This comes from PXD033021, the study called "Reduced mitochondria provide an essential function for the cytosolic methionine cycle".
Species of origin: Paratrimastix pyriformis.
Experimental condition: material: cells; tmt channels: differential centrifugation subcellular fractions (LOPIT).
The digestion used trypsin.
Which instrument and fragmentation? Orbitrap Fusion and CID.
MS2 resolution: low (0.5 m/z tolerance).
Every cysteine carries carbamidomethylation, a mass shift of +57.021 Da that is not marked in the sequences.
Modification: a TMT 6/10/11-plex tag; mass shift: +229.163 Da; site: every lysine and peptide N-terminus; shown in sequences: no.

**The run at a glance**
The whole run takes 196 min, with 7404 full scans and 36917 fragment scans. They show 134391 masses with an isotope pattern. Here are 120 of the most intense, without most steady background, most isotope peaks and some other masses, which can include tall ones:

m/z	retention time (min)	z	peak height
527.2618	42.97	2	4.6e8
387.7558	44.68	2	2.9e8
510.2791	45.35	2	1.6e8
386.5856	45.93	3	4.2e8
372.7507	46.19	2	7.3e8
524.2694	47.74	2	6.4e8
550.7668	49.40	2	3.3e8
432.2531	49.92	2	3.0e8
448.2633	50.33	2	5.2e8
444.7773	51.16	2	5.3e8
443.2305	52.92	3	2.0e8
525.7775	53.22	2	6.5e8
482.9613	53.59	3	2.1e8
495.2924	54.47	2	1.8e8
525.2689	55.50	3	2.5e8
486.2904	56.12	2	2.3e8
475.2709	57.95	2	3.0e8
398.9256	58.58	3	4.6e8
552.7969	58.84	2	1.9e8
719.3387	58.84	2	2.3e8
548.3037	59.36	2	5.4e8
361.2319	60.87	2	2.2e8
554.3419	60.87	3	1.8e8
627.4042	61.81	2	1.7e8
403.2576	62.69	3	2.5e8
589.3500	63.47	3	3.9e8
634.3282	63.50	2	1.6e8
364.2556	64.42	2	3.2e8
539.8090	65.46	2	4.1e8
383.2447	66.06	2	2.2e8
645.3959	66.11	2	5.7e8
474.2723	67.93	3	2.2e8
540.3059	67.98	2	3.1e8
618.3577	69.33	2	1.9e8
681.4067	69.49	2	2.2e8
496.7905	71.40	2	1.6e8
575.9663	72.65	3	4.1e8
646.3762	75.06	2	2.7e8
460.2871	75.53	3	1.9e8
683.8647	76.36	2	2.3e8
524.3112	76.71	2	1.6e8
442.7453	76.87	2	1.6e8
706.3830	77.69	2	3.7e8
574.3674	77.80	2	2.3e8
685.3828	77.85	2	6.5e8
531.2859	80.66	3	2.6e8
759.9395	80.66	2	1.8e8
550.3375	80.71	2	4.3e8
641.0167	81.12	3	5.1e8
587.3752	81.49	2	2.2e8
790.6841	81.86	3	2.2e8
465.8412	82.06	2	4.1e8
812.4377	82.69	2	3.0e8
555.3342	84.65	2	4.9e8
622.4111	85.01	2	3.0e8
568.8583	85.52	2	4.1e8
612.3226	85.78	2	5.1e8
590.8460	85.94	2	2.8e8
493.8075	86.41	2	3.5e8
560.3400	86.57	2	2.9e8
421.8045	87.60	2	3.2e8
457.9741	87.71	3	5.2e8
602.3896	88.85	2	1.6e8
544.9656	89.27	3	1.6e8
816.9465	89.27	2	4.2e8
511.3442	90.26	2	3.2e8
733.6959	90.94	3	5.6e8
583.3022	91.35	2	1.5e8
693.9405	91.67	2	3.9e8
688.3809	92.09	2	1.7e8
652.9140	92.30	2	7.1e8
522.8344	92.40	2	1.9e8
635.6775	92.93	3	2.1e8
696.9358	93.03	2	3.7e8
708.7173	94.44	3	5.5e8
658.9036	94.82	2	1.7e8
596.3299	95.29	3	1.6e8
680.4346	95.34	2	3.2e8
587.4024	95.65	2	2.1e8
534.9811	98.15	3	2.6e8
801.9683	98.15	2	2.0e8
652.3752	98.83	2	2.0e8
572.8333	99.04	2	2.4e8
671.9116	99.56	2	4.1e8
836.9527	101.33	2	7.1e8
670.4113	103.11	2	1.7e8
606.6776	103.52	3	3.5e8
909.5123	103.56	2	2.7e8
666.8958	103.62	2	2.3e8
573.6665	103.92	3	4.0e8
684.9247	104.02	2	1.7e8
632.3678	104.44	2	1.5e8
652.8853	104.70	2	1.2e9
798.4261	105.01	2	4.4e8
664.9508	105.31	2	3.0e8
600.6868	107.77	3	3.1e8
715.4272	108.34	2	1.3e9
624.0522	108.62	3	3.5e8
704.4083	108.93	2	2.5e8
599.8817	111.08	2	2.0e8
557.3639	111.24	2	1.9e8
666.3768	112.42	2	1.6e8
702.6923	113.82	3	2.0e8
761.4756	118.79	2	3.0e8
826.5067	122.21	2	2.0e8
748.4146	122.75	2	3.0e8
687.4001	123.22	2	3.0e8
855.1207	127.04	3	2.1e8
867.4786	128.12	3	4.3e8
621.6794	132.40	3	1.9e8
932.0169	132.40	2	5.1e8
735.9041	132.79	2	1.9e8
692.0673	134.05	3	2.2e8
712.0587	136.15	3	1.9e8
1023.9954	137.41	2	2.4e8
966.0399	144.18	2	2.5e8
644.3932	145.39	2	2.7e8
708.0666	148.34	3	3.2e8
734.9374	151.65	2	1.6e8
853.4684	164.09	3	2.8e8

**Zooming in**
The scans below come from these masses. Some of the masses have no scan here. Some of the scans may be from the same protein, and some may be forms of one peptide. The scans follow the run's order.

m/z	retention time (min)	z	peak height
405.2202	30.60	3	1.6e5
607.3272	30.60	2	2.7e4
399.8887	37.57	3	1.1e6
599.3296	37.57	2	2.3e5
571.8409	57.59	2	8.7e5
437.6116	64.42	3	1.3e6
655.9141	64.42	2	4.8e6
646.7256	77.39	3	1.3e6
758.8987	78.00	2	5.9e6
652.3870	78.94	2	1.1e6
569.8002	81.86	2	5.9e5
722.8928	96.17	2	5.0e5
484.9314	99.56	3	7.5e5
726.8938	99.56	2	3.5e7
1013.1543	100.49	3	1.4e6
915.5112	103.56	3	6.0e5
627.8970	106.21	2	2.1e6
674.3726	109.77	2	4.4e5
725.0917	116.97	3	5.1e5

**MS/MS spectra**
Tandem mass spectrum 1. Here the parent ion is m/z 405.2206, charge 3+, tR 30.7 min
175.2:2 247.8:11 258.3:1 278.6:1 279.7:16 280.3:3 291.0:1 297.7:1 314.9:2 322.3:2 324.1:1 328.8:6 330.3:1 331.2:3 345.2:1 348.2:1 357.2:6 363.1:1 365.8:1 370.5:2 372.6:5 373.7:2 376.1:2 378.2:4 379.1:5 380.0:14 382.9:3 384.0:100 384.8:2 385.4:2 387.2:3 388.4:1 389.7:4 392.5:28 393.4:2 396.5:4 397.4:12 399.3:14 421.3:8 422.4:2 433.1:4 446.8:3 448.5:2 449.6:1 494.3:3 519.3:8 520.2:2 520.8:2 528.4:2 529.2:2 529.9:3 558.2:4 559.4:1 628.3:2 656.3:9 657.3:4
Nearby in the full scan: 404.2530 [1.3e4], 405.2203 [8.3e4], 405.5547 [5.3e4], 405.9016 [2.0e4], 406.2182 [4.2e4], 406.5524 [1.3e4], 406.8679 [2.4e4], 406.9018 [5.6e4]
Call: AFAHHVM[+15.9949]R
Probability correct: 0.98
Annotated peaks: 279.7 is y4++; 322.3 is y2; 328.8 is b4++; 384.0 is y6++; 397.4 is b5++; 399.3 is precursor-H2O+++; 421.3 is y3; 422.4 is y3 M+1; 446.8 is b6++; 519.3 is b3; 558.2 is y4; 559.4 is y4 M+1; 656.3 is b4; 657.3 is b4 M+1

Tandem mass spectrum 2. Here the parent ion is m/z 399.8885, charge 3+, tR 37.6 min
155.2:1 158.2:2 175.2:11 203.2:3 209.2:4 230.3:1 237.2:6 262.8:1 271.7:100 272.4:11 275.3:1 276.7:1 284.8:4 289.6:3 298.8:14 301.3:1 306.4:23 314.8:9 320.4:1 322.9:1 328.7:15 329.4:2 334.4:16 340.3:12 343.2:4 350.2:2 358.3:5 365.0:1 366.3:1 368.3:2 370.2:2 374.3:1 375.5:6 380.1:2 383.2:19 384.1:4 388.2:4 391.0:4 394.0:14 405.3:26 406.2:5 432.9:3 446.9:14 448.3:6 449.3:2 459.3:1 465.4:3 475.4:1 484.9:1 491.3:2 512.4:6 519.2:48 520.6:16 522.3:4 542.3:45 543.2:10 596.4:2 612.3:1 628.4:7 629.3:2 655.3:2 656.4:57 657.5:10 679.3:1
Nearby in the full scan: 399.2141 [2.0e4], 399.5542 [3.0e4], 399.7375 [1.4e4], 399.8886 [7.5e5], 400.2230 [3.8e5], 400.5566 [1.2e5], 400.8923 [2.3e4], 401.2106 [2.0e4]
Against scan 1, the neutral mass is about 16.00 Da lighter. The peaks in common include that scan's b3, b4, b4++ and b6++. Shifted by that mass, divided by the ion's charge: that scan's y3 to 405.3, y4 to 542.3, y4++ to 271.7.
Call: AFAHHVMR
Probability correct: 0.99
Annotated peaks: 175.2 is y1; 203.2 is y3++; 271.7 is y4++; 328.7 is b4++; 340.3 is y5++; 394.0 is precursor-H2O+++; 405.3 is y3; 406.2 is y3 M+1; 446.9 is b6++; 448.3 is b2; 449.3 is b2 M+1; 512.4 is b7++; 519.2 is b3; 542.3 is y4; 543.2 is y4 M+1; 656.4 is b4; 657.5 is b4 M+1

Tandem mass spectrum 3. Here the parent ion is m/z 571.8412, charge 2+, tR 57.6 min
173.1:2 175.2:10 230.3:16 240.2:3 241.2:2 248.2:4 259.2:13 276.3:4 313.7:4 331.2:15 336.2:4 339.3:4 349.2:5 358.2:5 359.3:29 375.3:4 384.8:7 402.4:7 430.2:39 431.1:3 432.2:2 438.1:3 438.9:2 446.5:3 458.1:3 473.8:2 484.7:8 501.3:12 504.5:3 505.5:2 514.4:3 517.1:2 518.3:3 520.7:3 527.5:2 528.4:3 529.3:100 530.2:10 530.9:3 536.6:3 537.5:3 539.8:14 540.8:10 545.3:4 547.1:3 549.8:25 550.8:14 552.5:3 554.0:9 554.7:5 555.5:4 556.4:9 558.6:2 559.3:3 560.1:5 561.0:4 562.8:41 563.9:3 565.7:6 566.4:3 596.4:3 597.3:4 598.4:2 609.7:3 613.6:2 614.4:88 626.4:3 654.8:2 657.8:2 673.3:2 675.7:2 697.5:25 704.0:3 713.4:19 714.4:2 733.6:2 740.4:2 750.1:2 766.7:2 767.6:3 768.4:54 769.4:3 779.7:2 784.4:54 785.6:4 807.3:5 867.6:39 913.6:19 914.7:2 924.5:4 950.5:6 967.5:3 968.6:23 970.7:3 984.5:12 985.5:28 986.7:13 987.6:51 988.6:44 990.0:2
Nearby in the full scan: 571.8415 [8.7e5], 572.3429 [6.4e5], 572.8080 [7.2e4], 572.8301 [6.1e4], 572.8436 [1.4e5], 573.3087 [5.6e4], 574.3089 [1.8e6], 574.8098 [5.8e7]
Call: EAVPAAVTR
Probability correct: 0.99
Annotated peaks: 175.2 is y1; 259.2 is y2-NH3 or y5++; 331.2 is a1; 358.2 is y3-NH3; 359.3 is b1; 375.3 is y3; 430.2 is b2; 431.1 is b2 M+1; 501.3 is a3; 529.3 is b3; 530.2 is b3 M+1; 562.8 is precursor-H2O++; 596.4 is y6-H2O; 597.3 is y6-NH3; 614.4 is y6; 626.4 is b4; 697.5 is b5; 713.4 is y7; 714.4 is y7 M+1; 768.4 is b6; 769.4 is b6 M+1; 784.4 is y8; 785.6 is y8 M+1; 867.6 is b7; 968.6 is b8

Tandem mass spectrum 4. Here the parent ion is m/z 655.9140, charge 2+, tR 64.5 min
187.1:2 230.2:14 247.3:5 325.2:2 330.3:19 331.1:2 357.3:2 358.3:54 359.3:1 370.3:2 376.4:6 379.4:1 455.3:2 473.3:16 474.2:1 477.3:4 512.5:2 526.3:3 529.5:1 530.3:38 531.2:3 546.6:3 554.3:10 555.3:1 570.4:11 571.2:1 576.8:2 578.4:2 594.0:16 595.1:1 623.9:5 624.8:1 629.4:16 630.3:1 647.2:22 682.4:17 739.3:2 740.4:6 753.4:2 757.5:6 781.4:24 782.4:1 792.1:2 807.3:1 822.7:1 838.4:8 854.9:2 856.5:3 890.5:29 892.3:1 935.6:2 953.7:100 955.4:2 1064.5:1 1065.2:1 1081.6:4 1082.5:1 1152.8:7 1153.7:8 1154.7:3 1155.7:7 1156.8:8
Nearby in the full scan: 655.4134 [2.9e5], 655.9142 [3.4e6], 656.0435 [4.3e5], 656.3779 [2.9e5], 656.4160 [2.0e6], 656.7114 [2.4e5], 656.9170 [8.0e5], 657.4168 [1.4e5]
Call: QPVQVGPK
Probability correct: 0.99
Annotated peaks: 330.3 is a1; 358.3 is b1 or y1-H2O; 376.4 is y1; 473.3 is y2; 474.2 is y2 M+1; 477.3 is y7++; 526.3 is a3; 530.3 is y3; 531.2 is y3 M+1; 554.3 is b3; 555.3 is b3 M+1; 629.4 is y4; 630.3 is y4 M+1; 647.2 is precursor-H2O++; 682.4 is b4; 740.4 is y5-NH3; 753.4 is a5; 757.5 is y5; 781.4 is b5; 782.4 is b5 M+1; 838.4 is b6; 856.5 is y6; 953.7 is y7

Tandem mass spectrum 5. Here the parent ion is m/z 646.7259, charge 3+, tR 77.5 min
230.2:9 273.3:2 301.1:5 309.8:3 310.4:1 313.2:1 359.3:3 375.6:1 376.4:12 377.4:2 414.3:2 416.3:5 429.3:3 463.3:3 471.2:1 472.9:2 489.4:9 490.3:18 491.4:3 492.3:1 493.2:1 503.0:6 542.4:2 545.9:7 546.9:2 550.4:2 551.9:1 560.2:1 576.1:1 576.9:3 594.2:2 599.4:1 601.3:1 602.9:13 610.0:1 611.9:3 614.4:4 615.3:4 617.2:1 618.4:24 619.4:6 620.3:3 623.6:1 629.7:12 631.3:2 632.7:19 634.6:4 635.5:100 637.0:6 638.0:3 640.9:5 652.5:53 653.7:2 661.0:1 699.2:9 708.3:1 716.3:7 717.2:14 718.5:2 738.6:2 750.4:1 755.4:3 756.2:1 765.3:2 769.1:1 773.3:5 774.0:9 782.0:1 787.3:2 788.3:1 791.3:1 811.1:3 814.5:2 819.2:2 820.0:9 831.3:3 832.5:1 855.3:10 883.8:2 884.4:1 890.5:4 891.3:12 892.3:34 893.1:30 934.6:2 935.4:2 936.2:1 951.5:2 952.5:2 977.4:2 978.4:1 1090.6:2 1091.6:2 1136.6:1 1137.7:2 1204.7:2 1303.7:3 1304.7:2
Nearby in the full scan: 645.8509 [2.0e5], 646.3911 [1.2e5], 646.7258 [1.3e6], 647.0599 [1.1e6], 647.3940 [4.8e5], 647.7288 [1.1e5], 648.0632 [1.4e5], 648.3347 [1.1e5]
Call: AQLSSAFKPSSK
Probability correct: 0.99
Annotated peaks: 301.1 is b1; 376.4 is y1; 377.4 is y1 M+1; 429.3 is b2; 463.3 is y2; 503.0 is y5++; 542.4 is b3; 550.4 is y3; 602.9 is y7-H2O++; 611.9 is y7++; 640.9 is precursor-H2O+++; 699.2 is y9++; 716.3 is b5; 755.4 is y10++; 787.3 is b6; 788.3 is b6 M+1; 820.0 is y11++; 934.6 is b7

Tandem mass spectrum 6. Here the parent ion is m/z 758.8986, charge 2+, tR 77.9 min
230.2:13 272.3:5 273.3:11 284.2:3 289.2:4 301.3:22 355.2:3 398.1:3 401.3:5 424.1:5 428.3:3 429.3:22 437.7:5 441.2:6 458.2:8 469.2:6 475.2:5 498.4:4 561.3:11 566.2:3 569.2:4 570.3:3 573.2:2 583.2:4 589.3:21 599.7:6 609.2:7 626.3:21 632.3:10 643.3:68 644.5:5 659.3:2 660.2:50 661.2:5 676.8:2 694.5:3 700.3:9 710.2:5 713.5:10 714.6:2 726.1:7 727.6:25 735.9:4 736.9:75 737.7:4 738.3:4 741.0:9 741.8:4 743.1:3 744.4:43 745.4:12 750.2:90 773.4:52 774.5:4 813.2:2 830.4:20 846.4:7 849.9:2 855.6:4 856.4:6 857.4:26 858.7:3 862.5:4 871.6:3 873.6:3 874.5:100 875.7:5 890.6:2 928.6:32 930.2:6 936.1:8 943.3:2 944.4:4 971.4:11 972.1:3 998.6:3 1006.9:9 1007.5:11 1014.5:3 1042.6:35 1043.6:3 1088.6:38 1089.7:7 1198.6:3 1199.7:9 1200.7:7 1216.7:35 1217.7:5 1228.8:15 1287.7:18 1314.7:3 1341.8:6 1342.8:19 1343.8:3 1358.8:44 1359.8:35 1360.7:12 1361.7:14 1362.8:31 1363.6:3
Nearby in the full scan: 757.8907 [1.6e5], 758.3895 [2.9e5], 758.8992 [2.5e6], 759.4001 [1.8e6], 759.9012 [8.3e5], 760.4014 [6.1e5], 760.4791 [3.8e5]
Call: AQCAITPAWNR
Probability correct: 0.99
Annotated peaks: 273.3 is a1; 289.2 is y2; 301.3 is b1; 401.3 is a2; 429.3 is b2; 458.2 is y3-NH3; 475.2 is y3; 561.3 is a3; 589.3 is b3; 626.3 is y5-NH3; 632.3 is a4; 643.3 is y5; 644.5 is y5 M+1; 660.2 is b4; 661.2 is b4 M+1; 744.4 is y6; 745.4 is y6 M+1; 750.2 is precursor-H2O++; 773.4 is b5; 774.5 is b5 M+1; 856.4 is b6-H2O; 857.4 is y7 or b6-NH3; 874.5 is b6; 928.6 is y8; 971.4 is b7; 1042.6 is b8; 1043.6 is b8 M+1; 1088.6 is y9; 1089.7 is y9 M+1; 1198.6 is y10-H2O; 1216.7 is y10; 1217.7 is y10 M+1; 1228.8 is b9; 1314.7 is a10; 1342.8 is b10; 1343.8 is b10 M+1

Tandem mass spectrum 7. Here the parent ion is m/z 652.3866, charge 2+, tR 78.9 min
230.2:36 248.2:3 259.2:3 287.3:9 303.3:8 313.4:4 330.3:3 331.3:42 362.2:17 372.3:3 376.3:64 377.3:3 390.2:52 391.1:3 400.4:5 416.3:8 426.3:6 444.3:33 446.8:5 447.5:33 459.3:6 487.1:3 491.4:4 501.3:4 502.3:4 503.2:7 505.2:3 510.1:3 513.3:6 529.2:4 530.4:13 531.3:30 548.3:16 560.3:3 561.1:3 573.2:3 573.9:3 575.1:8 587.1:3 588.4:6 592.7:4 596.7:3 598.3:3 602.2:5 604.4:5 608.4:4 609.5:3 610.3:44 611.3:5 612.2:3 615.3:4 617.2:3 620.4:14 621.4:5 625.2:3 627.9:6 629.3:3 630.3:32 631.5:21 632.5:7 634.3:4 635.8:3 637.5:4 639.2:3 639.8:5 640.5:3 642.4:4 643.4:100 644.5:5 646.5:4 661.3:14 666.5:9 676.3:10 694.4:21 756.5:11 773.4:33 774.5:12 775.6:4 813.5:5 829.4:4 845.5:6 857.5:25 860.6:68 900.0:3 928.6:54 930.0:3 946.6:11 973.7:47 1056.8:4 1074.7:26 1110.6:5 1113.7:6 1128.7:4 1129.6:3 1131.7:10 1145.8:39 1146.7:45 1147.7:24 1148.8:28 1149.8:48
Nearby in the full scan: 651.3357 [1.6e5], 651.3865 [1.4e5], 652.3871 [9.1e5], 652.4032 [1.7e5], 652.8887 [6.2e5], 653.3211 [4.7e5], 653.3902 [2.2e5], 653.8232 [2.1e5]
Call: TLSYYAK
Probability correct: 0.99
Annotated peaks: 303.3 is a1; 331.3 is b1; 376.3 is y1; 377.3 is y1 M+1; 416.3 is a2; 426.3 is b2-H2O; 444.3 is b2; 447.5 is y2; 513.3 is b3-H2O; 531.3 is b3; 610.3 is y3; 611.3 is y3 M+1; 643.4 is precursor-H2O++; 666.5 is a4; 676.3 is b4-H2O; 694.4 is b4; 756.5 is y4-NH3; 773.4 is y4; 774.5 is y4 M+1; 857.5 is b5; 860.6 is y5; 928.6 is b6; 973.7 is y6

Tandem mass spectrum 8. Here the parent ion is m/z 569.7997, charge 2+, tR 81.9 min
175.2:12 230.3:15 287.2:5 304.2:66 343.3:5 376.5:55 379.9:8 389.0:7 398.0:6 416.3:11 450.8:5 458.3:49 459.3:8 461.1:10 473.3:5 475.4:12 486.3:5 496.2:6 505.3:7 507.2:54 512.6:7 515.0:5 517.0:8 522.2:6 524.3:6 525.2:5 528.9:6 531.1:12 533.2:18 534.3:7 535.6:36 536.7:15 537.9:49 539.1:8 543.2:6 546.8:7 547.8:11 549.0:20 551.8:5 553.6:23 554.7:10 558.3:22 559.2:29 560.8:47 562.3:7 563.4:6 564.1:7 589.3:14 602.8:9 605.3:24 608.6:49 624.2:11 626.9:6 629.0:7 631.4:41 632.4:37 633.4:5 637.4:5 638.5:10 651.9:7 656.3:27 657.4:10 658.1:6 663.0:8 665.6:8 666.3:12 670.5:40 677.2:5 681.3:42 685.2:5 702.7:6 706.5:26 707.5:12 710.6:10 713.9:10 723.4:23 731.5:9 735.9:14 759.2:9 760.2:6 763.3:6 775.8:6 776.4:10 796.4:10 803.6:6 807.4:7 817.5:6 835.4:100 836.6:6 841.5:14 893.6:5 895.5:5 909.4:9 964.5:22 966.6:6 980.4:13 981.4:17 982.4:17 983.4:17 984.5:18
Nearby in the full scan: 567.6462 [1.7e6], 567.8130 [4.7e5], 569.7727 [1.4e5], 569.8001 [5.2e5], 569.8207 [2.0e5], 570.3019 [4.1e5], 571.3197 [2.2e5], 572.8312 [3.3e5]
Call: LDFTEER
Probability correct: 0.80
Also possible: something unlisted (confidence 0.20)
Annotated peaks: 175.2 is y1; 287.2 is y2-NH3; 304.2 is y2; 343.3 is b1; 458.3 is b2; 459.3 is b2 M+1; 560.8 is precursor-H2O++; 605.3 is b3; 681.3 is y5; 706.5 is b4; 707.5 is b4 M+1; 796.4 is y6; 807.4 is a5; 817.5 is b5-H2O; 835.4 is b5; 964.5 is b6

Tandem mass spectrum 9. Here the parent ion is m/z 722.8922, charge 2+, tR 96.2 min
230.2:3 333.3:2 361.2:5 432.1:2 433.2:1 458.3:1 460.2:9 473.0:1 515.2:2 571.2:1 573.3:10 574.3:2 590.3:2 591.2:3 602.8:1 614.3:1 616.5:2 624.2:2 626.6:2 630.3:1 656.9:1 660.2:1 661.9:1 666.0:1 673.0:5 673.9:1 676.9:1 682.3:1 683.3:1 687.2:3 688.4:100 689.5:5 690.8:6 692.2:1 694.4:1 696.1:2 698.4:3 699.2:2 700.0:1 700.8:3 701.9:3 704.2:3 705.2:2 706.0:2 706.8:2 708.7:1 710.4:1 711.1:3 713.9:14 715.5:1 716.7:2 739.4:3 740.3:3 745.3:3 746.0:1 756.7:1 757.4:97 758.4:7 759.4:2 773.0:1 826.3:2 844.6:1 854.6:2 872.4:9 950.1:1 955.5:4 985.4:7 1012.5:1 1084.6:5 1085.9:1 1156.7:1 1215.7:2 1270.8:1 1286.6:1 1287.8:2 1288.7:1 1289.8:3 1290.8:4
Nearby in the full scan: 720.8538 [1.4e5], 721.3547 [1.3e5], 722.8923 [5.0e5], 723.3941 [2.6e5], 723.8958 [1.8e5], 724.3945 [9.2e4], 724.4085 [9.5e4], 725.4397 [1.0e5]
Call: MVLN[+0.9840]GPLGSGNR
Probability correct: 0.99
Annotated peaks: 361.2 is b1; 432.1 is a2; 460.2 is b2; 573.3 is b3; 574.3 is b3 M+1; 688.4 is b4; 689.5 is b4 M+1; 713.9 is precursor-H2O++; 739.4 is y8-H2O; 745.3 is b5; 757.4 is y8; 758.4 is y8 M+1; 872.4 is y9; 955.5 is b7; 985.4 is y10; 1084.6 is y11

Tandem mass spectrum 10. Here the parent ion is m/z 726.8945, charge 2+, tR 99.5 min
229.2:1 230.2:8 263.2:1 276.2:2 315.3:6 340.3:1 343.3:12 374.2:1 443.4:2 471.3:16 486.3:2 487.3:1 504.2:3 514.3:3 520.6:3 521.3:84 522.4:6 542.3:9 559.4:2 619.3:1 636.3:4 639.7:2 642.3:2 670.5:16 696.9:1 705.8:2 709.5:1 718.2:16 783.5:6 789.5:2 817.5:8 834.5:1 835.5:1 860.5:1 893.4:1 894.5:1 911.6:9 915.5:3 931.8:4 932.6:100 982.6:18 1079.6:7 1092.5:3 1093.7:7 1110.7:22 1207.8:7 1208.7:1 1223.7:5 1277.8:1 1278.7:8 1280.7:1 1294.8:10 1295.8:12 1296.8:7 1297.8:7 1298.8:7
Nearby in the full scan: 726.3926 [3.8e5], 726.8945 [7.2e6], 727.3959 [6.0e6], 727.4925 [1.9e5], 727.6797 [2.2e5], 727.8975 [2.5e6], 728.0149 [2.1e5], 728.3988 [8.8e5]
Call: LQAQFDFQAR
Probability correct: 0.99
Annotated peaks: 315.3 is a1; 343.3 is b1; 443.4 is a2; 471.3 is b2; 504.2 is y4-NH3; 514.3 is a3; 521.3 is y4; 522.4 is y4 M+1; 542.3 is b3; 636.3 is y5; 670.5 is b4; 718.2 is precursor-H2O++; 783.5 is y6; 817.5 is b5; 911.6 is y7; 915.5 is b6-NH3; 932.6 is b6; 982.6 is y8; 1079.6 is b7; 1092.5 is y9-H2O; 1093.7 is y9-NH3; 1110.7 is y9; 1207.8 is b8; 1208.7 is b8 M+1; 1278.7 is b9

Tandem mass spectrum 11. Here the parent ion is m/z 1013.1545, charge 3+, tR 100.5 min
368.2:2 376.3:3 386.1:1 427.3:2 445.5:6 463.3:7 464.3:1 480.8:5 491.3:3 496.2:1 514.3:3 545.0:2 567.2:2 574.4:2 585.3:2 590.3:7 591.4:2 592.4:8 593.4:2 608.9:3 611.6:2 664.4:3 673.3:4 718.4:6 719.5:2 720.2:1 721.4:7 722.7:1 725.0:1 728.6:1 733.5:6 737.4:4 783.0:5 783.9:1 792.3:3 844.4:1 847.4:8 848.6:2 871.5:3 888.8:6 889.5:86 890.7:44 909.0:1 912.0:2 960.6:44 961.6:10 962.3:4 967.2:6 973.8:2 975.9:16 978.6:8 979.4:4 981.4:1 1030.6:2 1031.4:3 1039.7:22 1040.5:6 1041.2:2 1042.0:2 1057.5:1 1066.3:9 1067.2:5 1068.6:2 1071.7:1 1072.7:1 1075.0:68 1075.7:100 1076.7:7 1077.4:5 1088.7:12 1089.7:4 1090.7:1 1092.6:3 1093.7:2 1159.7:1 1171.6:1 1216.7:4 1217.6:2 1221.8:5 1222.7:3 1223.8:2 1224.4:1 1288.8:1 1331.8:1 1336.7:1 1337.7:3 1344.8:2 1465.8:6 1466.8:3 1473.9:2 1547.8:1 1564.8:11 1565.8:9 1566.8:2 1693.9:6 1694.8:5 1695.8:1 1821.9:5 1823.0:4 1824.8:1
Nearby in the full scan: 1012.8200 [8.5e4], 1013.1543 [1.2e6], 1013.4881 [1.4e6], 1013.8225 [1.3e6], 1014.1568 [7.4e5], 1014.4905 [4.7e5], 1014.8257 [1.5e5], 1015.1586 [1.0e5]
Call: NFVQEMNEDEVEQQQAPAEESK
Probability correct: 0.99
Annotated peaks: 376.3 is y1; 480.8 is y7++; 491.3 is b2; 590.3 is b3; 591.4 is b3 M+1; 592.4 is y3; 593.4 is y3 M+1; 608.9 is y9++; 718.4 is b4; 719.5 is b4 M+1; 721.4 is y4; 737.4 is y11++; 783.0 is b11++; 871.5 is y6-H2O; 889.5 is y6; 960.6 is y7; 961.6 is y7 M+1; 973.8 is y15++; 975.9 is b14++; 978.6 is b6; 979.4 is b6 M+1; 1039.7 is b15++; 1066.3 is b16-H2O++; 1075.0 is b16++; 1088.7 is y8; 1089.7 is y8 M+1; 1092.6 is b7; 1093.7 is b7 M+1; 1216.7 is y9; 1217.6 is y9 M+1; 1473.9 is y11; 1564.8 is b11; 1565.8 is b11 M+1; 1693.9 is b12; 1694.8 is b12 M+1; 1821.9 is b13; 1823.0 is b13 M+1

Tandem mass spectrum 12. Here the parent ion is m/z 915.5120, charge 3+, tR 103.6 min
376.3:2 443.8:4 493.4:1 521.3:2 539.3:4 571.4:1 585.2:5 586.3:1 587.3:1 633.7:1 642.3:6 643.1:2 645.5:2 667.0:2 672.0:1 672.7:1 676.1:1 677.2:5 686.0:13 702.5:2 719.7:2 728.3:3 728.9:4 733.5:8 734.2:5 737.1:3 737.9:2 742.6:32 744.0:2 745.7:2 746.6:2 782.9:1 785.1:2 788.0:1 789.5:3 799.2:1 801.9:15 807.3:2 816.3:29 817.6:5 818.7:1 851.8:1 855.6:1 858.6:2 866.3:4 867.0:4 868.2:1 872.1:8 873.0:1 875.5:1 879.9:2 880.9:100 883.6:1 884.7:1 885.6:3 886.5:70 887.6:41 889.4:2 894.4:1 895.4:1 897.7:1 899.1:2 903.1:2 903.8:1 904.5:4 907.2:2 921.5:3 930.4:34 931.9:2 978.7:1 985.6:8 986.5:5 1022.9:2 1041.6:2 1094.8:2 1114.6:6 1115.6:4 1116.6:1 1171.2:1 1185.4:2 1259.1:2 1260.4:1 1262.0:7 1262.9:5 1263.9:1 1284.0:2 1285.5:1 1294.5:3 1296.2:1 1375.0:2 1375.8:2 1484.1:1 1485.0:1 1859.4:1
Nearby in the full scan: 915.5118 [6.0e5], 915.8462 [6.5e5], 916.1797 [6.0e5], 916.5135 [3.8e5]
Call: unassigned

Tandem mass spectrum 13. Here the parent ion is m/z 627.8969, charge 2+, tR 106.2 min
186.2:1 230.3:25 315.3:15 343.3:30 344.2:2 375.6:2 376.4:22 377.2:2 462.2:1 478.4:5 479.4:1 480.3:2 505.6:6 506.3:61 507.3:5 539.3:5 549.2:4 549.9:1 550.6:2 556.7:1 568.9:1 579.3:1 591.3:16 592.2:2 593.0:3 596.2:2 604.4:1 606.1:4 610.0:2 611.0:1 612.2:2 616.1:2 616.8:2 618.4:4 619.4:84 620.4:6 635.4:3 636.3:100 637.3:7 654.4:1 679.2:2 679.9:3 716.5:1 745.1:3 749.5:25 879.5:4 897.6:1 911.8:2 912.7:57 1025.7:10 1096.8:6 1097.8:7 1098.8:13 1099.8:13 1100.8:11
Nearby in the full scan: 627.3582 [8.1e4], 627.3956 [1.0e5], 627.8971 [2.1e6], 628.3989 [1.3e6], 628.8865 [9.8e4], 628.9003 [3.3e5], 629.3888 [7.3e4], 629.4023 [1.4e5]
Call: unassigned

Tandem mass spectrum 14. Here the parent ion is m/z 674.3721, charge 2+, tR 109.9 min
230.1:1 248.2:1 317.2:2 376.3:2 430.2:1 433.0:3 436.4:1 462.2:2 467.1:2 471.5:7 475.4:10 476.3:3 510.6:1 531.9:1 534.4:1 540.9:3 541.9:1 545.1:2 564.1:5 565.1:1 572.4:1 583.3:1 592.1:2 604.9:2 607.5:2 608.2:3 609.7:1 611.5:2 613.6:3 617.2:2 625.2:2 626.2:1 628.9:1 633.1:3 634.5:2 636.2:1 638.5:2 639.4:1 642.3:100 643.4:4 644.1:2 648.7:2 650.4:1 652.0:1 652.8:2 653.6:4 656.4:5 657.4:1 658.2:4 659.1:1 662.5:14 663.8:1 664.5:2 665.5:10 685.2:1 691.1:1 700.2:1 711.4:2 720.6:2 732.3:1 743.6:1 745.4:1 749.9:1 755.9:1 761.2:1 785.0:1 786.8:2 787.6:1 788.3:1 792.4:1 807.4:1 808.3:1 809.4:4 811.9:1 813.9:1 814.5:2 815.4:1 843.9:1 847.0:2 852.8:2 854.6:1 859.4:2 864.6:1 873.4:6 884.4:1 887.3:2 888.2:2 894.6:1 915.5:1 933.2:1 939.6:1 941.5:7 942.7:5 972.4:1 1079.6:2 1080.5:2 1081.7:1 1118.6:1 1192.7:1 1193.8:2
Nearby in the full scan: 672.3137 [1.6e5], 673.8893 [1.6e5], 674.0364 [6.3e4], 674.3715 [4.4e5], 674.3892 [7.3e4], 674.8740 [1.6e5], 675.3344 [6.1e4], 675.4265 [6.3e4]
Call: unassigned

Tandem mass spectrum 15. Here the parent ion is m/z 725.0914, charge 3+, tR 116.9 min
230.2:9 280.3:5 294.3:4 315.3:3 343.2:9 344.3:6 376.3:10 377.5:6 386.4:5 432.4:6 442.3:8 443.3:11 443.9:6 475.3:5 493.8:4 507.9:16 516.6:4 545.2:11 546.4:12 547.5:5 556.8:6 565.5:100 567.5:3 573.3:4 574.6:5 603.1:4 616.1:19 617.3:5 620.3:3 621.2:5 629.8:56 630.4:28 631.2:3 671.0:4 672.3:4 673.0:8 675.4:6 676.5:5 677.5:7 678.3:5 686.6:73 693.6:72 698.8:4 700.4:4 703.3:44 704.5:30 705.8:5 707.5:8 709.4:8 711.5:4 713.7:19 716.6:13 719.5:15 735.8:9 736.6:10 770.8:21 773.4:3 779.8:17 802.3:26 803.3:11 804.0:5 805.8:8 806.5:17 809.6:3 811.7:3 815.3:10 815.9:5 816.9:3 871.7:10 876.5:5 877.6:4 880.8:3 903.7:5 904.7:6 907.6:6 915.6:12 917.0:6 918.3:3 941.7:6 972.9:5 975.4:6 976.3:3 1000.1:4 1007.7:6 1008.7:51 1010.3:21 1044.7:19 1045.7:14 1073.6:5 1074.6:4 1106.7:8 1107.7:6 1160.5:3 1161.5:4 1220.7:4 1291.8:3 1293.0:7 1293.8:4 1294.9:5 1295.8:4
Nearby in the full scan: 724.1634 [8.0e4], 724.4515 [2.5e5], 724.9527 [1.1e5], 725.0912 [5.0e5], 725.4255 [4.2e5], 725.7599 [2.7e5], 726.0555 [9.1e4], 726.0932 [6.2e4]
Call: KIANEDELVSALASVR
Probability correct: 0.99
Annotated peaks: 443.3 is b4++; 507.9 is b5++; 545.2 is y5; 565.5 is b6++; 616.1 is y6; 617.3 is y6 M+1; 629.8 is b7++; 686.6 is b8++; 700.4 is b2; 703.3 is y7; 735.8 is b9++; 770.8 is b10-NH3++ or b10-H2O++; 779.8 is b10++; 802.3 is y8; 803.3 is y8 M+1; 805.8 is b11-H2O++; 815.3 is b11++; 871.7 is b12++; 915.6 is y9; 1000.1 is b15++; 1044.7 is y10; 1045.7 is y10 M+1

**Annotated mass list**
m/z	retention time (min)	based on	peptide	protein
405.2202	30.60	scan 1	AFAHHVM[+15.9949]R	EGF domain-specific O-linked N-acetylglucosamine transferase (A0ABQ8UQH9)
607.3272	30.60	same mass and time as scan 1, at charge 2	AFAHHVM[+15.9949]R	EGF domain-specific O-linked N-acetylglucosamine transferase (A0ABQ8UQH9)
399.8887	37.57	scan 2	AFAHHVMR	EGF domain-specific O-linked N-acetylglucosamine transferase (A0ABQ8UQH9)
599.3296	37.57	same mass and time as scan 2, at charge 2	AFAHHVMR	EGF domain-specific O-linked N-acetylglucosamine transferase (A0ABQ8UQH9)
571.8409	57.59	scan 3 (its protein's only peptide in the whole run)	EAVPAAVTR	General transcriptional corepressor trfA (A0ABQ8UPZ8) (rests on one peptide)
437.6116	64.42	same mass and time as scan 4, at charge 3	QPVQVGPK	Dual adapter for phosphotyrosine and 3-phosphotyrosine and 3-phosphoinositide (A0ABQ8UCJ1)
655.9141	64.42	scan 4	QPVQVGPK	Dual adapter for phosphotyrosine and 3-phosphotyrosine and 3-phosphoinositide (A0ABQ8UCJ1)
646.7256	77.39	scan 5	AQLSSAFKPSSK	Apoptosis antagonizing transcription factor (A0ABQ8U7U8)
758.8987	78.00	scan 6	AQCAITPAWNR	EGF domain-specific O-linked N-acetylglucosamine transferase (A0ABQ8UQH9)
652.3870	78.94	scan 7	TLSYYAK	Dual adapter for phosphotyrosine and 3-phosphotyrosine and 3-phosphoinositide (A0ABQ8UCJ1)
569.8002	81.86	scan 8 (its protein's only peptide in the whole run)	LDFTEER (uncertain)	Exportin 5 (A0ABQ8UH65), if the peptide is right (rests on one peptide)
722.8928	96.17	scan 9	MVLN[+0.9840]GPLGSGNR	Apoptosis antagonizing transcription factor (A0ABQ8U7U8)
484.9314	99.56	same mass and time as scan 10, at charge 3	LQAQFDFQAR	Dual adapter for phosphotyrosine and 3-phosphotyrosine and 3-phosphoinositide (A0ABQ8UCJ1)
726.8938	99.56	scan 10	LQAQFDFQAR	Dual adapter for phosphotyrosine and 3-phosphotyrosine and 3-phosphoinositide (A0ABQ8UCJ1)
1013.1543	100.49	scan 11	NFVQEMNEDEVEQQQAPAEESK	Dual adapter for phosphotyrosine and 3-phosphotyrosine and 3-phosphoinositide (A0ABQ8UCJ1)
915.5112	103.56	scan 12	no label	-
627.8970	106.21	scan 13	no label	-
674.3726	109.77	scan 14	no label	-
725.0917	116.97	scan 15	KIANEDELVSALASVR	EGF domain-specific O-linked N-acetylglucosamine transferase (A0ABQ8UQH9)

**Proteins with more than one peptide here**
- Scans 1, 2, 6 and 15: 3 peptides of EGF domain-specific O-linked N-acetylglucosamine transferase (PAPYR_4197, A0ABQ8UQH9). These scans cover residues 217-227, 414-421 and 452-467 of its 601 residues.
- Scans 4, 7, 10 and 11: 4 peptides of Dual adapter for phosphotyrosine and 3-phosphotyrosine and 3-phosphoinositide (PAPYR_9244, A0ABQ8UCJ1). These scans cover residues 146-155, 193-222 and 247-253 of its 319 residues.
- Scans 5 and 9: 2 peptides of Apoptosis antagonizing transcription factor (PAPYR_9631, A0ABQ8U7U8). These scans cover residues 138-149 and 262-273 of its 820 residues.